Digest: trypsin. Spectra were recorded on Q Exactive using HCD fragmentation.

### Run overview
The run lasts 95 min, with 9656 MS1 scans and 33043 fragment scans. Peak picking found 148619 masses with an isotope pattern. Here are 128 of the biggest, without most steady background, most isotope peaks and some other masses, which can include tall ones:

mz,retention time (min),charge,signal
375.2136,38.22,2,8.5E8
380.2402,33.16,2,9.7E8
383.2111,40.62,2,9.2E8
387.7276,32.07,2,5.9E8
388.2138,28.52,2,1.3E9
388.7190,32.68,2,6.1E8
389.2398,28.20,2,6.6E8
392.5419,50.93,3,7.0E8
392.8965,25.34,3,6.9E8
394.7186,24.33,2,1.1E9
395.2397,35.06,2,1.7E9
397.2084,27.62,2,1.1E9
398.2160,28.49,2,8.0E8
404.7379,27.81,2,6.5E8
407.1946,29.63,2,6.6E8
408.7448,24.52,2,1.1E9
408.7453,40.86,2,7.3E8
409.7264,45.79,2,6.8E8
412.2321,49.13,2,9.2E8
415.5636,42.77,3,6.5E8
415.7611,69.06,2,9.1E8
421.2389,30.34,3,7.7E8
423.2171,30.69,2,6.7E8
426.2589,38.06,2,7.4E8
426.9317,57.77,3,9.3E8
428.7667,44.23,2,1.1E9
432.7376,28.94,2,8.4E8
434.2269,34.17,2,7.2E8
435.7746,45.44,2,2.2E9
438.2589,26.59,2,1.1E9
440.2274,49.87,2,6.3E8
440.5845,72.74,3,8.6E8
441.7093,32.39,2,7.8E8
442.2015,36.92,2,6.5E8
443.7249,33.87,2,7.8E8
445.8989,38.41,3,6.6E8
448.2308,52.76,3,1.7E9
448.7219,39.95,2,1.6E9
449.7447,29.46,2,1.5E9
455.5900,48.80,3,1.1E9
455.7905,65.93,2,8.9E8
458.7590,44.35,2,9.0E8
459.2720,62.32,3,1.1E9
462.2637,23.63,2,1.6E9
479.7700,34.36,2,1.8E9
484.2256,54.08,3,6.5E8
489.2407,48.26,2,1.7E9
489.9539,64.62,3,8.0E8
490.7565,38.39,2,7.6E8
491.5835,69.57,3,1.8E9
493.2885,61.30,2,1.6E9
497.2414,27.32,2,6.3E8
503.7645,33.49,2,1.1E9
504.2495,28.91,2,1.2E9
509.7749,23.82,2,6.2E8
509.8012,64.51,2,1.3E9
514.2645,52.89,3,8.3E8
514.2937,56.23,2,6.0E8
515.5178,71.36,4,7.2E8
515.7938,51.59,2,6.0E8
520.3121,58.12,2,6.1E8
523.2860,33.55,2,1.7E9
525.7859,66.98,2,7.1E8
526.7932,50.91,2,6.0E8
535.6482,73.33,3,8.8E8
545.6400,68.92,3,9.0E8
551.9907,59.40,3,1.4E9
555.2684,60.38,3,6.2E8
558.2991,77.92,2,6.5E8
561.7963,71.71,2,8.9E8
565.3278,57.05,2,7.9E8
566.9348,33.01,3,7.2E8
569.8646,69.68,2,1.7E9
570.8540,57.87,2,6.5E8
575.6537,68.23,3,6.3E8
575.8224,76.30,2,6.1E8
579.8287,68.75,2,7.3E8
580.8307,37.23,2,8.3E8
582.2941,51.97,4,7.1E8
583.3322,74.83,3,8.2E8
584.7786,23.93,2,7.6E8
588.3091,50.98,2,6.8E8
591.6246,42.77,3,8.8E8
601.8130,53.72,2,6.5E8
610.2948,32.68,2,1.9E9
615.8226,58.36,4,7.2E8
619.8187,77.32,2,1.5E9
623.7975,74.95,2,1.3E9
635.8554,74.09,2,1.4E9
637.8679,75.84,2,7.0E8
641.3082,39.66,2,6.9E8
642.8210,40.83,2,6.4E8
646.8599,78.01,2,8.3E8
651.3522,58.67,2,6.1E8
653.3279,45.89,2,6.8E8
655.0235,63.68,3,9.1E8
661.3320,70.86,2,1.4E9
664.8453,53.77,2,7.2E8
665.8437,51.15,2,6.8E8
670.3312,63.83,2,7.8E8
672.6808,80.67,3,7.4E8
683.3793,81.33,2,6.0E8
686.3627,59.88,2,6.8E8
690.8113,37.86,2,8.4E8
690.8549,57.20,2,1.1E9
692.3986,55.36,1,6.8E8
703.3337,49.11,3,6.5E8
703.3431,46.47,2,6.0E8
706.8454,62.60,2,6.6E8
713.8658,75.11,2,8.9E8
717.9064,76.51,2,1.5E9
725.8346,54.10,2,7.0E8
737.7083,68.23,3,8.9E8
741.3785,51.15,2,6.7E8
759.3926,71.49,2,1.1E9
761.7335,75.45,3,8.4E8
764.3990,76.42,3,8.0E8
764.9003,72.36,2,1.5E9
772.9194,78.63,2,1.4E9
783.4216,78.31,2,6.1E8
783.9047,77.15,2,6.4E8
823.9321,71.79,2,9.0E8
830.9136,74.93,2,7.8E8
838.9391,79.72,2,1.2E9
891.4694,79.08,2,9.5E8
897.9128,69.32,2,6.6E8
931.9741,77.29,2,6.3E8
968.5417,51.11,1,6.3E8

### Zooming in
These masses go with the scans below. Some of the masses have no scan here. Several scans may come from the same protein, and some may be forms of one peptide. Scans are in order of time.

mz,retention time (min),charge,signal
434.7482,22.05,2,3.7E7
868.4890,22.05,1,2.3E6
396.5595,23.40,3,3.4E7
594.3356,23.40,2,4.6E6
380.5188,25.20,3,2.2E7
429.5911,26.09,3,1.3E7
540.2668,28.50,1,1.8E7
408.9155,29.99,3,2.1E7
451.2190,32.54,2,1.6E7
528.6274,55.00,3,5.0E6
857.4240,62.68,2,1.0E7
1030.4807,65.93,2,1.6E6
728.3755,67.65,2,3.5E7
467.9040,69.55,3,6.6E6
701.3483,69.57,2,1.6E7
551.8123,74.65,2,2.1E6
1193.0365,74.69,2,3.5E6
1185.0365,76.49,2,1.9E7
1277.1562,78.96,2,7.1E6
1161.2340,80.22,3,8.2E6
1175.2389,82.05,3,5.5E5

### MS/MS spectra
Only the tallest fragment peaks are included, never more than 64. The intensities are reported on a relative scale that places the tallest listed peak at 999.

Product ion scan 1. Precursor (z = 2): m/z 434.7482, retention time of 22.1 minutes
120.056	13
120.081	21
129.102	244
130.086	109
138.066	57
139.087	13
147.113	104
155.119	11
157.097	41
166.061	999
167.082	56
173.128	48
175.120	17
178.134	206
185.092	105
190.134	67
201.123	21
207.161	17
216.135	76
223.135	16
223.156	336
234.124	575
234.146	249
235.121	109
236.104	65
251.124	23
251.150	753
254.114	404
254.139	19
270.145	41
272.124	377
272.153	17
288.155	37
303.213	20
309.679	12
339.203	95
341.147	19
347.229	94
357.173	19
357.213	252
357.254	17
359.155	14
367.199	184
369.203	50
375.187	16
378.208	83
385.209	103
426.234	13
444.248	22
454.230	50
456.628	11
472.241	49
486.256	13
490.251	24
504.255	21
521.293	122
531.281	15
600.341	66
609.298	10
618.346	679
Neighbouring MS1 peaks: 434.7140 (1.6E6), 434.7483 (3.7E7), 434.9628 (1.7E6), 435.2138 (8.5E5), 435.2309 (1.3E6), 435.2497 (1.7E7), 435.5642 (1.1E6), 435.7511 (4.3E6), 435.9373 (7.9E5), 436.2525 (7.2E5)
Peptide: IHPSSISK
Conf.: 0.90
Assignments:
| m/z | ion |
|---|---|
| 147.113 | y1 +K |
| 234.146 | y2 +S |
| 347.229 | y3 +I |
| 521.293 | y5 +SS |
| 618.346 | y6 +P |
| 309.679 | y6(2+) |
| 378.208 | y7(2+) +H |
| 251.150 | b2 +IH |
| 129.102 | y1-H2O |
| 130.086 | y1-NH3 |
| 216.135 | y2-H2O |
| 600.341 | y6-H2O |
| 369.203 | y7-H2O(2+) |
| 504.255 | b5-H2O |
| 223.156 | a2 |
| 426.234 | prec-NH3(2+) |
| 254.114 | int PSS-H2O |
| 270.145 | int SSI-H2O |
| 272.124 | int PSS |
| 288.155 | int SSI |
| 375.187 | int SSIS |
| 385.209 | int PSSI |
| 472.241 | int PSSIS |

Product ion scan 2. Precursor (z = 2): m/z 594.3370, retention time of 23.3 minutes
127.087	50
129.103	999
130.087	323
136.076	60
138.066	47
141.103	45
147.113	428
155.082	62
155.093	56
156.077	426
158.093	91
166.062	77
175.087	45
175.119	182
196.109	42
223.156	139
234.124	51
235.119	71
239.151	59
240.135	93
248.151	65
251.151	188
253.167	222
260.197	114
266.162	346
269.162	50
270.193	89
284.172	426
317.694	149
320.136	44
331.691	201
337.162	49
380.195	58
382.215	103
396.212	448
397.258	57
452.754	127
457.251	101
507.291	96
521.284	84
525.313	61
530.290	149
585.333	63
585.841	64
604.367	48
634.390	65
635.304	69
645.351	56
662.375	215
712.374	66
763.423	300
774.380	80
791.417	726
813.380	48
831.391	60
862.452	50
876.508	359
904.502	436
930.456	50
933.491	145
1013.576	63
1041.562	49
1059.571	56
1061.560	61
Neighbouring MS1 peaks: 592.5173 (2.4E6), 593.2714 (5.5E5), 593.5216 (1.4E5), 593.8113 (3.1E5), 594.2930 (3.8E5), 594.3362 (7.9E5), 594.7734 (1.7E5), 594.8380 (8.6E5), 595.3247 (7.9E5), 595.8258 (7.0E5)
Peptide: IRGPTHELHK
Conf.: 0.99
Assignments:
| m/z | ion |
|---|---|
| 147.113 | y1 +K |
| 284.172 | y2 +H |
| 397.258 | y3 +L |
| 270.193 | b2 +IR |
| 525.313 | b5 +GPT |
| 662.375 | b6 +H |
| 331.691 | b6(2+) |
| 791.417 | b7 +E |
| 396.212 | b7(2+) |
| 904.502 | b8 +L |
| 452.754 | b8(2+) |
| 1041.562 | b9 +H |
| 521.284 | b9(2+) |
| 129.103 | y1-H2O |
| 130.087 | y1-NH3 |
| 266.162 | y2-H2O |
| 253.167 | b2-NH3 |
| 645.351 | b6-NH3 |
| 763.423 | a7 |
| 876.508 | a8 |
| 585.333 | prec-H2O(2+) |
| 127.087 | int GP-CO |
| 155.082 | int GP |
| 223.156 | int LH-CO |
| 251.151 | int LH |
| 380.195 | int HEL |
Likely interfering peptide: KQAEESGTVLK, 2+, precursor 595.33. Ions: y2 260.197, y6 604.367, b8 831.391, y8 862.452, b9 930.456, y9 933.491

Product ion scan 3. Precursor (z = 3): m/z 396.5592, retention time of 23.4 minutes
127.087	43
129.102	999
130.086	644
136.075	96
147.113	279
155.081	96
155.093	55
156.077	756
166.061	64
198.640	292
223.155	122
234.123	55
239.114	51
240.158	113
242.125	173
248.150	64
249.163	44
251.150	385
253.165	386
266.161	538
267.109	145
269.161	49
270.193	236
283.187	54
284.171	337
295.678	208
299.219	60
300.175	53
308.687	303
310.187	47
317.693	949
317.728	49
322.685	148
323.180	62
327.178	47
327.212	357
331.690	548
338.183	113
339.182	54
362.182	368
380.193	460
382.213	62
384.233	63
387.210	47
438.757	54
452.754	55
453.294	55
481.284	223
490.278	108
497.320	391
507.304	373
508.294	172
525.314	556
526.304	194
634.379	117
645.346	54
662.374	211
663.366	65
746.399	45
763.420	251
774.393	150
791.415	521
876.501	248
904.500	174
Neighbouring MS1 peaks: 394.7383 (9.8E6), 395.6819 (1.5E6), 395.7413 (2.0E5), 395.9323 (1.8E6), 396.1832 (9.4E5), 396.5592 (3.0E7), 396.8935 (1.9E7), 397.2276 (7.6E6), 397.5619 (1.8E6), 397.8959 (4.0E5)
The same neutral mass as scan 2, in a different charge state and at about the same time. The peaks in common include scan 2's b5, b6, b6(2+), b7, b8, b8(2+), y1 and y2.
Peptide: IRGPTHELHK
Conf.: 0.99
Assignments:
| m/z | ion |
|---|---|
| 147.113 | y1 +K |
| 284.171 | y2 +H |
| 270.193 | b2 +IR |
| 327.212 | b3 +G |
| 525.314 | b5 +PT |
| 662.374 | b6 +H |
| 331.690 | b6(2+) |
| 791.415 | b7 +E |
| 904.500 | b8 +L |
| 452.754 | b8(2+) |
| 129.102 | y1-H2O |
| 130.086 | y1-NH3 |
| 266.161 | y2-H2O |
| 746.399 | y6-H2O |
| 253.165 | b2-NH3 |
| 127.087 | b2-NH3(2+) |
| 310.187 | b3-NH3 |
| 507.304 | b5-H2O |
| 645.346 | b6-NH3 |
| 322.685 | b6-H2O(2+) |
| 323.180 | b6-NH3(2+) |
| 774.393 | b7-NH3 |
| 387.210 | b7-H2O(2+) |
| 299.219 | a3 |
| 497.320 | a5 |
| 634.379 | a6 |
| 763.420 | a7 |
| 876.501 | a8 |
| 155.081 | int GP |
| 223.155 | int LH-CO |
| 239.114 | int TH |
| 251.150 | int LH |
| 267.109 | int HE |
| 362.182 | int HEL-H2O |
| 380.193 | int HEL |

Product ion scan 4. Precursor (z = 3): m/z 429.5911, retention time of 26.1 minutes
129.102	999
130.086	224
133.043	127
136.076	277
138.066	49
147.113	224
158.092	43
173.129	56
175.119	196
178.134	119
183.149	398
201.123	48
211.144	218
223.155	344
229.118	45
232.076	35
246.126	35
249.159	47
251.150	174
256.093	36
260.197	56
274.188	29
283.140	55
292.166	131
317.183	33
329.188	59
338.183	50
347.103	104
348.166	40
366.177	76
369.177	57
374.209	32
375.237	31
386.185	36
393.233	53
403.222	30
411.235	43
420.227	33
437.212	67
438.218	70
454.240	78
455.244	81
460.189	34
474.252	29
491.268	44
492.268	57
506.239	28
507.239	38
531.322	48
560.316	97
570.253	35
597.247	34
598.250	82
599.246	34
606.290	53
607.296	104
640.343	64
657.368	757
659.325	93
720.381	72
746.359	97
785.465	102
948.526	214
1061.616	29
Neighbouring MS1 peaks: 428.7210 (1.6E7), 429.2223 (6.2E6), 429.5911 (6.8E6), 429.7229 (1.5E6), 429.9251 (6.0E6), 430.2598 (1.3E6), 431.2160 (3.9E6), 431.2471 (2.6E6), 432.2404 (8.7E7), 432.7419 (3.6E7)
Peptide: KPIYKPGQTVR
Conf.: 0.99
Assignments:
| m/z | ion |
|---|---|
| 175.119 | y1 +R |
| 274.188 | y2 +V |
| 375.237 | y3 +T |
| 560.316 | y5 +GQ |
| 657.368 | y6 +P |
| 329.188 | y6(2+) |
| 785.465 | y7 +K |
| 393.233 | y7(2+) |
| 948.526 | y8 +Y |
| 1061.616 | y9 +I |
| 158.092 | y1-NH3 |
| 640.343 | y6-NH3 |
| 283.140 | int PGQ |
| 374.209 | int PIY |
| 411.235 | int KPGQ |
| 136.076 | imm(Y) |

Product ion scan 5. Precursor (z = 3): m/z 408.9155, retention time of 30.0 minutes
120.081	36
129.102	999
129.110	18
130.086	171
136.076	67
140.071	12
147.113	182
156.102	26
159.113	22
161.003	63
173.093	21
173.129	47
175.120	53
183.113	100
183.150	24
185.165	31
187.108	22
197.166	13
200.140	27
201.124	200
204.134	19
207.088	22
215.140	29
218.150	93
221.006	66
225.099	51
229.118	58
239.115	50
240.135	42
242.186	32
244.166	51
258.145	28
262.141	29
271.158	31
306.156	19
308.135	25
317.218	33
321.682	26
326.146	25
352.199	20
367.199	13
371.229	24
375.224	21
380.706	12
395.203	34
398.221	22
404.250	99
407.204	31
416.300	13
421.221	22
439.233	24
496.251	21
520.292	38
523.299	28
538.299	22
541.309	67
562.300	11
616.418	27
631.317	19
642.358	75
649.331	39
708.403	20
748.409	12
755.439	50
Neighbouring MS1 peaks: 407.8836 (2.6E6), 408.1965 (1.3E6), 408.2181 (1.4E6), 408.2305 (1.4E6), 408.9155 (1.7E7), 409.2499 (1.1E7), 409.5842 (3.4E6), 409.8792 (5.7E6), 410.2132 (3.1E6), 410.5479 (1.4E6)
Peptide: LKEVLTHSVAK
Conf.: 0.99
Assignments:
| m/z | ion |
|---|---|
| 147.113 | y1 +K |
| 218.150 | y2 +A |
| 317.218 | y3 +V |
| 159.113 | y3(2+) |
| 404.250 | y4 +S |
| 541.309 | y5 +H |
| 271.158 | y5(2+) |
| 642.358 | y6 +T |
| 321.682 | y6(2+) |
| 755.439 | y7 +L |
| 242.186 | b2 +LK |
| 371.229 | b3 +E |
| 129.102 | y1-H2O |
| 130.086 | y1-NH3 |
| 200.140 | y2-H2O |
| 201.124 | y2-NH3 |
| 523.299 | y5-H2O |
| 240.135 | int SVA-H2O |
| 258.145 | int SVA |
| 308.135 | int THS-H2O |
| 326.146 | int THS |
| 352.199 | int LTH |
| 395.203 | int HSVA |
| 439.233 | int LTHS |

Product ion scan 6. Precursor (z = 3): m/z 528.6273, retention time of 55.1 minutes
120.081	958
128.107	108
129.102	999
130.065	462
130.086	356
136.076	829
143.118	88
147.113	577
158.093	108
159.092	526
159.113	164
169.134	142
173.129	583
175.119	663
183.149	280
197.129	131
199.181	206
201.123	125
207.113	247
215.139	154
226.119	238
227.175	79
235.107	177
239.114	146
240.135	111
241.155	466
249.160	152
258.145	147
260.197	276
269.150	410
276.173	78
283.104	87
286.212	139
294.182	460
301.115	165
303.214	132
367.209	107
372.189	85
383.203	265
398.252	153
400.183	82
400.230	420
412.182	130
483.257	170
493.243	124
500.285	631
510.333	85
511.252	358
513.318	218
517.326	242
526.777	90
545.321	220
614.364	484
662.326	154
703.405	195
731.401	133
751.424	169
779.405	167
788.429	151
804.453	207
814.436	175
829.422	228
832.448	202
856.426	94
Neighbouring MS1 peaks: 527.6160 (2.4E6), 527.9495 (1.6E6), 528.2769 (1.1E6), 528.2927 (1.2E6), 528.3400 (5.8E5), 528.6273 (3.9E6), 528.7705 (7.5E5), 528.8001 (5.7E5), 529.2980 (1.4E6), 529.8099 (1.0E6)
Peptide: RLQFWTHTLPQR via the M+1 peak
Conf.: 0.99
Assignments:
| m/z | ion |
|---|---|
| 175.119 | y1 +R |
| 400.230 | y3 +PQ |
| 513.318 | y4 +L |
| 614.364 | y5 +T |
| 751.424 | y6 +H |
| 398.252 | b3 +RLQ |
| 545.321 | b4 +F |
| 731.401 | b5 +W |
| 832.448 | b6 +T |
| 158.093 | y1-NH3 |
| 383.203 | y3-NH3 |
| 367.209 | y6-H2O(2+) |
| 814.436 | b6-H2O |
| 526.777 | b8-H2O(2+) |
| 517.326 | a4 |
| 703.405 | a5 |
| 804.453 | a6 |
| 120.081 | imm(F) |
| 159.092 | imm(W) |

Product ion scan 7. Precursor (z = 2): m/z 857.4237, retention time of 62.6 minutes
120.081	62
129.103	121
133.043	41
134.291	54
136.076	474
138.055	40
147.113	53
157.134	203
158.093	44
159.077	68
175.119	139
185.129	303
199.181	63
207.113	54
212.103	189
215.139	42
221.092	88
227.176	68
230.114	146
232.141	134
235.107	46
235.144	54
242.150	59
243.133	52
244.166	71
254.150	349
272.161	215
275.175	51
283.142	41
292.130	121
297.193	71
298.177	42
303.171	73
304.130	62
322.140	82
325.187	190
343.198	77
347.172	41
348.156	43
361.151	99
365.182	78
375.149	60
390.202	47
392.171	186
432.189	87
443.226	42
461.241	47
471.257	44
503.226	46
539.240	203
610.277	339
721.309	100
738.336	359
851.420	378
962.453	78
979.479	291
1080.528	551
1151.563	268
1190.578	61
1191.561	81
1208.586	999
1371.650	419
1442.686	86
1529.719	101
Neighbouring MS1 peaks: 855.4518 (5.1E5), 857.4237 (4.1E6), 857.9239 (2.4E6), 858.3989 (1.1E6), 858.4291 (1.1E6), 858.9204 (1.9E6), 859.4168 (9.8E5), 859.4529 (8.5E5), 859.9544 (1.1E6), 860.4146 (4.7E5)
Peptide: LASAYGATQLQAFC(cam)GR
Conf.: 0.99
Assignments:
| m/z | ion |
|---|---|
| 175.119 | y1 +R |
| 232.141 | y2 +G |
| 392.171 | y3 +C(cam) |
| 539.240 | y4 +F |
| 610.277 | y5 +A |
| 738.336 | y6 +Q |
| 851.420 | y7 +L |
| 979.479 | y8 +Q |
| 1080.528 | y9 +T |
| 1151.563 | y10 +A |
| 1208.586 | y11 +G |
| 1371.650 | y12 +Y |
| 1442.686 | y13 +A |
| 1529.719 | y14 +S |
| 185.129 | b2 +LA |
| 272.161 | b3 +S |
| 343.198 | b4 +A |
| 158.093 | y1-NH3 |
| 375.149 | y3-NH3 |
| 721.309 | y6-NH3 |
| 962.453 | y8-NH3 |
| 1190.578 | y11-H2O |
| 1191.561 | y11-NH3 |
| 254.150 | b3-H2O |
| 325.187 | b4-H2O |
| 157.134 | a2 |
| 244.166 | a3 |
| 159.077 | int AS |
| 207.113 | int AY-CO |
| 212.103 | int TQ-H2O |
| 221.092 | int YG |
| 230.114 | int TQ |
| 235.107 | int AY |
| 242.150 | int QL |
| 292.130 | int AYG |
| 304.130 | int SAY-H2O |
| 322.140 | int SAY |
| 347.172 | int QAF |
| 471.257 | int TQLQ |
| 120.081 | imm(F) |
| 133.043 | imm(C(cam)) |
| 136.076 | imm(Y) |

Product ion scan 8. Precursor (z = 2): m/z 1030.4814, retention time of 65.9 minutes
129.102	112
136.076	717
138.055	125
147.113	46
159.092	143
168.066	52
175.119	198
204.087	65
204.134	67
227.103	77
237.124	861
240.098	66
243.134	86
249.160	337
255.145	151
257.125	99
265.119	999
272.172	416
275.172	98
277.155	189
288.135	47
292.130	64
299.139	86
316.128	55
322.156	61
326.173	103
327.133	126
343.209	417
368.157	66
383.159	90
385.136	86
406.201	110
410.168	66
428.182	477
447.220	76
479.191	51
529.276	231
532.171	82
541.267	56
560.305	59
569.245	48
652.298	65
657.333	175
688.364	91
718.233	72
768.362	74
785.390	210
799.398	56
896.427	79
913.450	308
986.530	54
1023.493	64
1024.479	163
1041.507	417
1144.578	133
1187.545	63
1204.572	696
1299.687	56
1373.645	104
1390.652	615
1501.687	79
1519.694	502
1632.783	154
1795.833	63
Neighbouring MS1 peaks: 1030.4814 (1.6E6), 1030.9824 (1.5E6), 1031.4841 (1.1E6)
Peptide: TYYIEWYQQQQGEAPR
Conf.: 0.99
Assignments:
| m/z | ion |
|---|---|
| 175.119 | y1 +R |
| 272.172 | y2 +P |
| 343.209 | y3 +A |
| 529.276 | y5 +GE |
| 657.333 | y6 +Q |
| 785.390 | y7 +Q |
| 913.450 | y8 +Q |
| 1041.507 | y9 +Q |
| 1204.572 | y10 +Y |
| 1390.652 | y11 +W |
| 1519.694 | y12 +E |
| 1632.783 | y13 +I |
| 1795.833 | y14 +Y |
| 265.119 | b2 +TY |
| 428.182 | b3 +Y |
| 541.267 | b4 +I |
| 255.145 | y2-NH3 |
| 768.362 | y7-NH3 |
| 896.427 | y8-NH3 |
| 1023.493 | y9-H2O |
| 1024.479 | y9-NH3 |
| 1187.545 | y10-NH3 |
| 1501.687 | y12-H2O |
| 410.168 | b3-H2O |
| 652.298 | b5-H2O |
| 237.124 | a2 |
| 243.134 | int IE |
| 249.160 | int YI-CO |
| 257.125 | int QQ |
| 277.155 | int YI |
| 288.135 | int EW-CO |
| 292.130 | int YQ |
| 299.139 | int YY-CO |
| 316.128 | int EW |
| 327.133 | int YY |
| 406.201 | int YIE |
| 479.191 | int EWY |
| 136.076 | imm(Y) |
| 159.092 | imm(W) |

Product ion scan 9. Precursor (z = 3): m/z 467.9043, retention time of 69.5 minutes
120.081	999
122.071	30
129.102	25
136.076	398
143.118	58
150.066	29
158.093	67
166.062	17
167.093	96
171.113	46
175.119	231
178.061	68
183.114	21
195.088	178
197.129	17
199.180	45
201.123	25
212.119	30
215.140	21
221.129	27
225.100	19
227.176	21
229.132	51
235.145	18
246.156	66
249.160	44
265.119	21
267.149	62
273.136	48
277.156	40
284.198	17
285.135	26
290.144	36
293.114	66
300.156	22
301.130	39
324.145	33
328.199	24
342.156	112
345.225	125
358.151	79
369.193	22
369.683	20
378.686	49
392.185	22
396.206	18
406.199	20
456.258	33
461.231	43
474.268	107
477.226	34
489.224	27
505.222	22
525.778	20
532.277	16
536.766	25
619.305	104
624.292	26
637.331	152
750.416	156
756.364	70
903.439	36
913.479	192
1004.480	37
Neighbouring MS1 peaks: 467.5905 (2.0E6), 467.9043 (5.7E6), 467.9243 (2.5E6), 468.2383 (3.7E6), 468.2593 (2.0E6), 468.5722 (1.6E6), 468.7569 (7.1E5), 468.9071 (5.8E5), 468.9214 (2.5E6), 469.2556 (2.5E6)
Peptide: FFGHYLYEVAR
Conf.: 0.99
Assignments:
| m/z | ion |
|---|---|
| 175.119 | y1 +R |
| 246.156 | y2 +A |
| 345.225 | y3 +V |
| 474.268 | y4 +E |
| 637.331 | y5 +Y |
| 750.416 | y6 +L |
| 913.479 | y7 +Y |
| 525.778 | y8(2+) +H |
| 489.224 | b4 |
| 158.093 | y1-NH3 |
| 229.132 | y2-NH3 |
| 328.199 | y3-NH3 |
| 456.258 | y4-H2O |
| 619.305 | y10-NH3(2+) |
| 267.149 | a2 |
| 461.231 | a4 |
| 143.118 | int VA-CO |
| 167.093 | int GH-CO |
| 171.113 | int VA |
| 195.088 | int GH |
| 249.160 | int YL-CO |
| 265.119 | int YE-CO |
| 273.136 | int HY-CO |
| 277.156 | int YL |
| 293.114 | int YE |
| 300.156 | int EVA |
| 301.130 | int HY |
| 342.156 | int FGH |
| 358.151 | int GHY |
| 392.185 | int YEV |
| 406.199 | int LYE |
| 505.222 | int FGHY |
| 120.081 | imm(F) |
| 136.076 | imm(Y) |

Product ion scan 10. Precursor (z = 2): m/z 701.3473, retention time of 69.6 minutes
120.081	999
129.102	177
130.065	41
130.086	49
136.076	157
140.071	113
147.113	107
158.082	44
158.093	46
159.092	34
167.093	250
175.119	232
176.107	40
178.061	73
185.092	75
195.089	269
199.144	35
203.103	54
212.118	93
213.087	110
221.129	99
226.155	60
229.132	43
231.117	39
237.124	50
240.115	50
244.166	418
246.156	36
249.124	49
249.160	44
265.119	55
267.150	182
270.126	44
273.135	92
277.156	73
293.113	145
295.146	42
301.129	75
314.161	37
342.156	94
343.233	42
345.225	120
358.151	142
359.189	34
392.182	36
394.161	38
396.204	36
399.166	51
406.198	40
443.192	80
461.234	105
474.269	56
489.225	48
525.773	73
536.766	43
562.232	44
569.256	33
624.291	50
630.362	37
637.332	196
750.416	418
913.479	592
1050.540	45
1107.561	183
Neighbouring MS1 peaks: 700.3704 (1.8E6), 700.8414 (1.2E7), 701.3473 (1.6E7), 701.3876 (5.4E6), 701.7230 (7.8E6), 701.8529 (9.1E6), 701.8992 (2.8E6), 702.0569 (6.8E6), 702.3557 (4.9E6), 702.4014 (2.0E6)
The same neutral mass as scan 9, at another charge and at about the same time. The peaks in common include that scan's y1, y2, y3, y4, y5, y6, y7 and y8(2+).
Peptide: FFGHYLYEVAR
Conf.: 0.90
Assignments:
| m/z | ion |
|---|---|
| 175.119 | y1 +R |
| 246.156 | y2 +A |
| 345.225 | y3 +V |
| 474.269 | y4 +E |
| 637.332 | y5 +Y |
| 750.416 | y6 +L |
| 913.479 | y7 +Y |
| 1050.540 | y8 +H |
| 525.773 | y8(2+) |
| 1107.561 | y9 +G |
| 295.146 | b2 +FF |
| 489.225 | b4 +GH |
| 158.093 | y1-NH3 |
| 229.132 | y2-NH3 |
| 267.150 | a2 |
| 461.234 | a4 |
| 167.093 | int GH-CO |
| 195.089 | int GH |
| 249.160 | int YL-CO |
| 265.119 | int YE-CO |
| 273.135 | int HY-CO |
| 277.156 | int YL |
| 293.113 | int YE |
| 301.129 | int HY |
| 342.156 | int FGH |
| 358.151 | int GHY |
| 392.182 | int YEV |
| 406.198 | int LYE |
| 120.081 | imm(F) |
| 136.076 | imm(Y) |

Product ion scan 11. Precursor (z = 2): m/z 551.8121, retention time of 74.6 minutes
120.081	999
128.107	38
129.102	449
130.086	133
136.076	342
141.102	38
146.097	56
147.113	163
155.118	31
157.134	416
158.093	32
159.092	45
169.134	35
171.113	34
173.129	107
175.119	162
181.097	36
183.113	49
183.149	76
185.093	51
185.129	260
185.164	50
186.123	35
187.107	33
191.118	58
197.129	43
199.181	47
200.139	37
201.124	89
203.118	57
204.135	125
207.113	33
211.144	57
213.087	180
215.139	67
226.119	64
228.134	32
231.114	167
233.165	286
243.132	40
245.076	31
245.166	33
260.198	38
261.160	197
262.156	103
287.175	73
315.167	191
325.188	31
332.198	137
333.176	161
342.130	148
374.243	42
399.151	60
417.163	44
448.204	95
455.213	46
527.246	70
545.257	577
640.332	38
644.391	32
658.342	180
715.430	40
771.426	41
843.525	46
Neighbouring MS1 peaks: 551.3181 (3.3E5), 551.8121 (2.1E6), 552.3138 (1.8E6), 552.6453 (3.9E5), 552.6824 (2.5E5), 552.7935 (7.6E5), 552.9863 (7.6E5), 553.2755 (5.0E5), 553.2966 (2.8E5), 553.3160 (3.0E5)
Peptide: ALFLLPDEGK
Conf.: 0.99
Assignments:
| m/z | ion |
|---|---|
| 147.113 | y1 +K |
| 204.135 | y2 +G |
| 333.176 | y3 +E |
| 448.204 | y4 +D |
| 545.257 | y5 +P |
| 658.342 | y6 +L |
| 771.426 | y7 +L |
| 185.129 | b2 +AL |
| 332.198 | b3 +F |
| 129.102 | y1-H2O |
| 130.086 | y1-NH3 |
| 186.123 | y2-H2O |
| 187.107 | y2-NH3 |
| 315.167 | y3-H2O |
| 527.246 | y5-H2O |
| 640.332 | y6-H2O |
| 157.134 | a2 |
| 183.149 | int LP-CO |
| 185.093 | int PD-CO |
| 211.144 | int LP |
| 213.087 | int PD |
| 233.165 | int LF-CO |
| 245.076 | int DE |
| 261.160 | int LF |
| 342.130 | int PDE |
| 374.243 | int LFL |
| 399.151 | int PDEG |
| 455.213 | int LPDE |
| 120.081 | imm(F) |

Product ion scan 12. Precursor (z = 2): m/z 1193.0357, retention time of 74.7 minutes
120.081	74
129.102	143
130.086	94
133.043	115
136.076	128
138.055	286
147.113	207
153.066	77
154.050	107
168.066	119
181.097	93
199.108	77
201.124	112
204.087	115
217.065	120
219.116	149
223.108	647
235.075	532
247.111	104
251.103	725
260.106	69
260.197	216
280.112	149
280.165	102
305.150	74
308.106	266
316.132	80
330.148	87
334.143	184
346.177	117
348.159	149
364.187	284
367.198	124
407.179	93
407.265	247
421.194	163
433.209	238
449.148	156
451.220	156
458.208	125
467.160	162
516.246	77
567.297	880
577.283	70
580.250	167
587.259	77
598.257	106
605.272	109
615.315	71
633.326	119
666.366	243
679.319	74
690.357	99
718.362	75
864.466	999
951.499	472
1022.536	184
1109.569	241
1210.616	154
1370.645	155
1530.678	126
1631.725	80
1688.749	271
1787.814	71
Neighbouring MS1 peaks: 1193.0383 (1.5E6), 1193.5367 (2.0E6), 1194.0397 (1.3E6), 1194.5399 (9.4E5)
Peptide: SYLSM(ox)VGTC(cam)C(cam)TSASPTVC(cam)FLK
Conf.: 0.99
Assignments:
| m/z | ion |
|---|---|
| 147.113 | y1 +K |
| 260.197 | y2 +L |
| 407.265 | y3 +F |
| 567.297 | y4 +C(cam) |
| 666.366 | y5 +V |
| 864.466 | y7 +PT |
| 951.499 | y8 +S |
| 1022.536 | y9 +A |
| 1109.569 | y10 +S |
| 1210.616 | y11 +T |
| 1370.645 | y12 +C(cam) |
| 1530.678 | y13 +C(cam) |
| 1631.725 | y14 +T |
| 1688.749 | y15 +G |
| 1787.814 | y16 +V |
| 251.103 | b2 +SY |
| 364.187 | b3 +L |
| 451.220 | b4 +S |
| 598.257 | b5 +M(ox) |
| 129.102 | y1-H2O |
| 130.086 | y1-NH3 |
| 346.177 | b3-H2O |
| 433.209 | b4-H2O |
| 580.250 | b5-H2O |
| 633.326 | b6-CH4SO |
| 679.319 | b6-H2O |
| 223.108 | a2 |
| 181.097 | int PT-H2O |
| 199.108 | int PT |
| 201.124 | int LS |
| 217.065 | int SM(ox)-H2O |
| 219.116 | int M(ox)V-CO |
| 235.075 | int SM(ox) |
| 247.111 | int M(ox)V |
| 260.106 | int VC(cam) |
| 280.112 | int C(cam)F-CO |
| 308.106 | int C(cam)F |
| 316.132 | int SM(ox)V-H2O |
| 330.148 | int LSM(ox)-H2O |
| 334.143 | int SM(ox)V |
| 348.159 | int LSM(ox) |
| 407.179 | int VC(cam)F |
| 421.194 | int C(cam)FL |
| 458.208 | int PTVC(cam) |
| 718.362 | int PTVC(cam)FL |
| 120.081 | imm(F) |
| 133.043 | imm(C(cam)) |
| 136.076 | imm(Y) |

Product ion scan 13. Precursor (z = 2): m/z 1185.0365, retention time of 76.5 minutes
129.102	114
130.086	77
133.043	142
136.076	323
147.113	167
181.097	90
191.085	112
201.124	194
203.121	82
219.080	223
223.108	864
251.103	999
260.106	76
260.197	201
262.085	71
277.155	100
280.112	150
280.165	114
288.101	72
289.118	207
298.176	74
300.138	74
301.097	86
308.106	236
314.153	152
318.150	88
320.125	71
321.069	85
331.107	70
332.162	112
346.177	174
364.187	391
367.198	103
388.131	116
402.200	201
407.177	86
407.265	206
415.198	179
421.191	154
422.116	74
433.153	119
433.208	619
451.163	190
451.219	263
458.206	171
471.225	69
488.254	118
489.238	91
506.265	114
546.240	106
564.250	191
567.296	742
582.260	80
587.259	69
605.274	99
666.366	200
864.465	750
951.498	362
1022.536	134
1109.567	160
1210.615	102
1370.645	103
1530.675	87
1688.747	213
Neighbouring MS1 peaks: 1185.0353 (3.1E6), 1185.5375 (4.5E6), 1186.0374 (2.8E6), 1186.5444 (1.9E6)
Compared with scan 12, the neutral mass is about 16.00 Da lighter. Recurring here: that scan's y7, y8, y9, y10, y11, y12, y13 and y15. Shifted by that mass: scan 12's b5 to 582.260.
Peptide: SYLSMVGTC(cam)C(cam)TSASPTVC(cam)FLK
Conf.: 0.99
Assignments:
| m/z | ion |
|---|---|
| 147.113 | y1 +K |
| 260.197 | y2 +L |
| 407.265 | y3 +F |
| 567.296 | y4 +C(cam) |
| 666.366 | y5 +V |
| 864.465 | y7 +PT |
| 951.498 | y8 +S |
| 1022.536 | y9 +A |
| 1109.567 | y10 +S |
| 1210.615 | y11 +T |
| 1370.645 | y12 +C(cam) |
| 1530.675 | y13 +C(cam) |
| 1688.747 | y15 +GT |
| 251.103 | b2 +SY |
| 364.187 | b3 +L |
| 451.219 | b4 +S |
| 582.260 | b5 +M |
| 129.102 | y1-H2O |
| 130.086 | y1-NH3 |
| 346.177 | b3-H2O |
| 433.208 | b4-H2O |
| 564.250 | b5-H2O |
| 223.108 | a2 |
| 191.085 | int SM-CO |
| 201.124 | int LS |
| 219.080 | int SM |
| 260.106 | int VC(cam) |
| 262.085 | int TC(cam) |
| 277.155 | int YL |
| 280.112 | int C(cam)F-CO |
| 280.165 | int PTV-H2O |
| 298.176 | int PTV |
| 300.138 | int SMV-H2O |
| 308.106 | int C(cam)F |
| 314.153 | int LSM-H2O |
| 318.150 | int SMV |
| 321.069 | int C(cam)C(cam) |
| 332.162 | int LSM |
| 407.177 | int VC(cam)F |
| 421.191 | int C(cam)FL |
| 422.116 | int TC(cam)C(cam) |
| 458.206 | int PTVC(cam) |
| 605.274 | int PTVC(cam)F |
| 133.043 | imm(C(cam)) |
| 136.076 | imm(Y) |

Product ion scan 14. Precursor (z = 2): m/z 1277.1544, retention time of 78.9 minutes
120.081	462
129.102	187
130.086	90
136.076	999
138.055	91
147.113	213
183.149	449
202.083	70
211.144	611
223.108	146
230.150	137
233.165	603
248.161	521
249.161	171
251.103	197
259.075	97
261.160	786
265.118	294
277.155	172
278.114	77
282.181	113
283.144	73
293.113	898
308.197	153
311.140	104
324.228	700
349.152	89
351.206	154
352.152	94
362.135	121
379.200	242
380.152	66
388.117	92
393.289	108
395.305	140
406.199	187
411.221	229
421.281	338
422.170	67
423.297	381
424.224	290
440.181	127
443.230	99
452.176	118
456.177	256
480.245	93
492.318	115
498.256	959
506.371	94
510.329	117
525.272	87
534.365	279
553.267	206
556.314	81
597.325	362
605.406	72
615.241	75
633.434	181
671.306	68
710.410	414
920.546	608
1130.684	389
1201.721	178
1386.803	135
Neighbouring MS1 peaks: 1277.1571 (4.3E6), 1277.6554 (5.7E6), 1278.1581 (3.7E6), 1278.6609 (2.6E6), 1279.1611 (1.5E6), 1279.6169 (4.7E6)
Peptide: FLYEYSSNYGQAPLPILVSYTK
Conf.: 0.99
Assignments:
| m/z | ion |
|---|---|
| 147.113 | y1 +K |
| 248.161 | y2 +T |
| 411.221 | y3 +Y |
| 498.256 | y4 +S |
| 597.325 | y5 +V |
| 710.410 | y6 +L |
| 920.546 | y8 +PI |
| 1130.684 | y10 +PL |
| 1201.721 | y11 +A |
| 1386.803 | y13 +GQ |
| 261.160 | b2 +FL |
| 424.224 | b3 +Y |
| 553.267 | b4 +E |
| 129.102 | y1-H2O |
| 130.086 | y1-NH3 |
| 230.150 | y2-H2O |
| 480.245 | y4-H2O |
| 233.165 | a2 |
| 525.272 | a4 |
| 183.149 | int PL-CO |
| 202.083 | int SN |
| 211.144 | int PL |
| 223.108 | int YS-CO |
| 249.161 | int LY-CO |
| 251.103 | int YS |
| 265.118 | int YT |
| 277.155 | int LY |
| 278.114 | int NY |
| 282.181 | int APL |
| 293.113 | int YE |
| 308.197 | int PLP |
| 324.228 | int LPI |
| 349.152 | int YGQ |
| 352.152 | int SYT |
| 406.199 | int LYE |
| 421.281 | int PLPI |
| 422.170 | int SNYG |
| 423.297 | int PILV |
| 452.176 | int YSSN |
| 456.177 | int YEY |
| 510.329 | int PILVS |
| 534.365 | int PLPIL |
| 633.434 | int PLPILV |
| 120.081 | imm(F) |
| 136.076 | imm(Y) |

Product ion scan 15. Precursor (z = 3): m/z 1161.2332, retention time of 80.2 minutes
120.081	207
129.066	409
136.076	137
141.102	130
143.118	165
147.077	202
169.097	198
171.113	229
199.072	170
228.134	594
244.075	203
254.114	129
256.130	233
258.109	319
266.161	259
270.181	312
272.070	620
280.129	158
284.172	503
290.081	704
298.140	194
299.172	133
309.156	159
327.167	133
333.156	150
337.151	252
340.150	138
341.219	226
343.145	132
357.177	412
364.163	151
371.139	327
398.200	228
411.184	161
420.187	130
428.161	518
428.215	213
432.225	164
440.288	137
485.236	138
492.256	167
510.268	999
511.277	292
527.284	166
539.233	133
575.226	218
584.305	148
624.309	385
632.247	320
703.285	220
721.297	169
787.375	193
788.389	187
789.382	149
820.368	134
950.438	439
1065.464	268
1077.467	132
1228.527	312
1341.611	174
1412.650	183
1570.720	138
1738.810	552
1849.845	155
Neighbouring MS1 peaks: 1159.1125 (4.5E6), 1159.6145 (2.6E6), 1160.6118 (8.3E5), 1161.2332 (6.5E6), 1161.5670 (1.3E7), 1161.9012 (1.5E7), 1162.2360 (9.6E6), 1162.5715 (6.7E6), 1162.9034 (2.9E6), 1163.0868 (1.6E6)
Peptide: EC(cam)VGFGAVQEVAVGLVQPASAALYDYYNPEHK
Conf.: 0.90
Assignments:
| m/z | ion |
|---|---|
| 284.172 | y2 +HK |
| 510.268 | y4 +PE |
| 624.309 | y5 +N |
| 787.375 | y6 +Y |
| 950.438 | y7 +Y |
| 1065.464 | y8 +D |
| 1228.527 | y9 +Y |
| 1341.611 | y10 +L |
| 1412.650 | y11 +A |
| 1570.720 | y13 +SA |
| 1738.810 | y15 +PA |
| 290.081 | b2 +EC(cam) |
| 721.297 | b7 |
| 820.368 | b8 +V |
| 1077.467 | b10 +QE |
| 266.161 | y2-H2O |
| 492.256 | y4-H2O |
| 1849.845 | y16-NH3 |
| 272.070 | b2-H2O |
| 371.139 | b3-H2O |
| 428.161 | b4-H2O |
| 575.226 | b5-H2O |
| 632.247 | b6-H2O |
| 703.285 | b7-H2O |
| 129.066 | int GA |
| 141.102 | int PA-CO |
| 143.118 | int AV-CO |
| 169.097 | int PA |
| 171.113 | int AV |
| 228.134 | int VQ |
| 256.130 | int PAS |
| 258.109 | int QE |
| 270.181 | int VAV |
| 299.172 | int AVQ |
| 327.167 | int PASA |
| 333.156 | int GFGA |
| 341.219 | int LVQ |
| 357.177 | int VQE |
| 364.163 | int PEH |
| 428.215 | int AVQE |
| 120.081 | imm(F) |
| 136.076 | imm(Y) |

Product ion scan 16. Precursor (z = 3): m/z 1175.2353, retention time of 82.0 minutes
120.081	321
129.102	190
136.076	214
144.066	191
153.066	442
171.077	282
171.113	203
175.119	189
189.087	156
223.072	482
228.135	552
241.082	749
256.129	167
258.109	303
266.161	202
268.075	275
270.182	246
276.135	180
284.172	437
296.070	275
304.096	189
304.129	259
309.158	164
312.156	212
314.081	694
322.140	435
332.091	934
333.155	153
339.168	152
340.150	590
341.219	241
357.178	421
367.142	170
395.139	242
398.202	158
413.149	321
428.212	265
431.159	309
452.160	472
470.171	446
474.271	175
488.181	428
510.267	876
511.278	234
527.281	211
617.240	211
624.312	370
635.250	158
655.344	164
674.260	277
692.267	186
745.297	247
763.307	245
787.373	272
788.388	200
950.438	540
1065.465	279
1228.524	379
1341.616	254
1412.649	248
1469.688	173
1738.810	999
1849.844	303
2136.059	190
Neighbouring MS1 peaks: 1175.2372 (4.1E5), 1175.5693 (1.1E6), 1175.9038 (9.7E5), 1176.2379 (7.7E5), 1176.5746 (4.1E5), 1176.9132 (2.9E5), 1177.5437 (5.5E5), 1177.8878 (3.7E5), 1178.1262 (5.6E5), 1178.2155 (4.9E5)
Compared with scan 15, this peptide measures about 42.01 Da heavier. Shared peaks include scan 15's y5, y6, y7, y8, y9, y10, y11 and y15. Shifted by that mass: that scan's b2 to 332.091, b7 to 763.307.
Peptide: (ac)-EC(cam)VGFGAVQEVAVGLVQPASAALYDYYNPEHK
Conf.: 0.90
Assignments:
| m/z | ion |
|---|---|
| 284.172 | y2 +HK |
| 510.267 | y4 +PE |
| 624.312 | y5 +N |
| 787.373 | y6 +Y |
| 950.438 | y7 +Y |
| 1065.465 | y8 +D |
| 1228.524 | y9 +Y |
| 1341.616 | y10 +L |
| 1412.649 | y11 +A |
| 1738.810 | y15 |
| 2136.059 | y19 |
| 332.091 | b2 +(ac)-EC(cam) |
| 431.159 | b3 +V |
| 488.181 | b4 +G |
| 635.250 | b5 +F |
| 692.267 | b6 +G |
| 763.307 | b7 +A |
| 129.102 | y1-H2O |
| 266.161 | y2-H2O |
| 1849.844 | y16-NH3 |
| 314.081 | b2-H2O |
| 413.149 | b3-H2O |
| 470.171 | b4-H2O |
| 617.240 | b5-H2O |
| 674.260 | b6-H2O |
| 745.297 | b7-H2O |
| 144.066 | a1 |
| 304.096 | a2 |
| 171.113 | int AV |
| 228.135 | int VQ |
| 256.129 | int PAS |
| 258.109 | int QE |
| 270.182 | int VAV |
| 276.135 | int FGA |
| 333.155 | int GFGA |
| 339.168 | int VQE-H2O |
| 341.219 | int LVQ |
| 357.178 | int VQE |
| 398.202 | int PASAA |
| 428.212 | int AVQE |
| 120.081 | imm(F) |
| 136.076 | imm(Y) |

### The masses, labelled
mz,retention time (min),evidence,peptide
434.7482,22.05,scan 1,IHPSSISK
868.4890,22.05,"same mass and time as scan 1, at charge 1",IHPSSISK
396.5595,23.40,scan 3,IRGPTHELHK
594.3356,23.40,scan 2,IRGPTHELHK
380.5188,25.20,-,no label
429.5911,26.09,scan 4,KPIYKPGQTVR
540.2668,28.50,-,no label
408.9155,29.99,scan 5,LKEVLTHSVAK
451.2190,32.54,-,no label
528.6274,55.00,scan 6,RLQFWTHTLPQR via the M+1 peak
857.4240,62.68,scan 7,LASAYGATQLQAFC(cam)GR
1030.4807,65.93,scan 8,TYYIEWYQQQQGEAPR
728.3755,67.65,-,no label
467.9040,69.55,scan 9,FFGHYLYEVAR
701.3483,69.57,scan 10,FFGHYLYEVAR
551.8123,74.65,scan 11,ALFLLPDEGK
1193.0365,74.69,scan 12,SYLSM(ox)VGTC(cam)C(cam)TSASPTVC(cam)FLK
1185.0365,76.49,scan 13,SYLSMVGTC(cam)C(cam)TSASPTVC(cam)FLK
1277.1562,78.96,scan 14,FLYEYSSNYGQAPLPILVSYTK
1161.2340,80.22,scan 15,EC(cam)VGFGAVQEVAVGLVQPASAALYDYYNPEHK
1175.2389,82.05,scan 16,(ac)-EC(cam)VGFGAVQEVAVGLVQPASAALYDYYNPEHK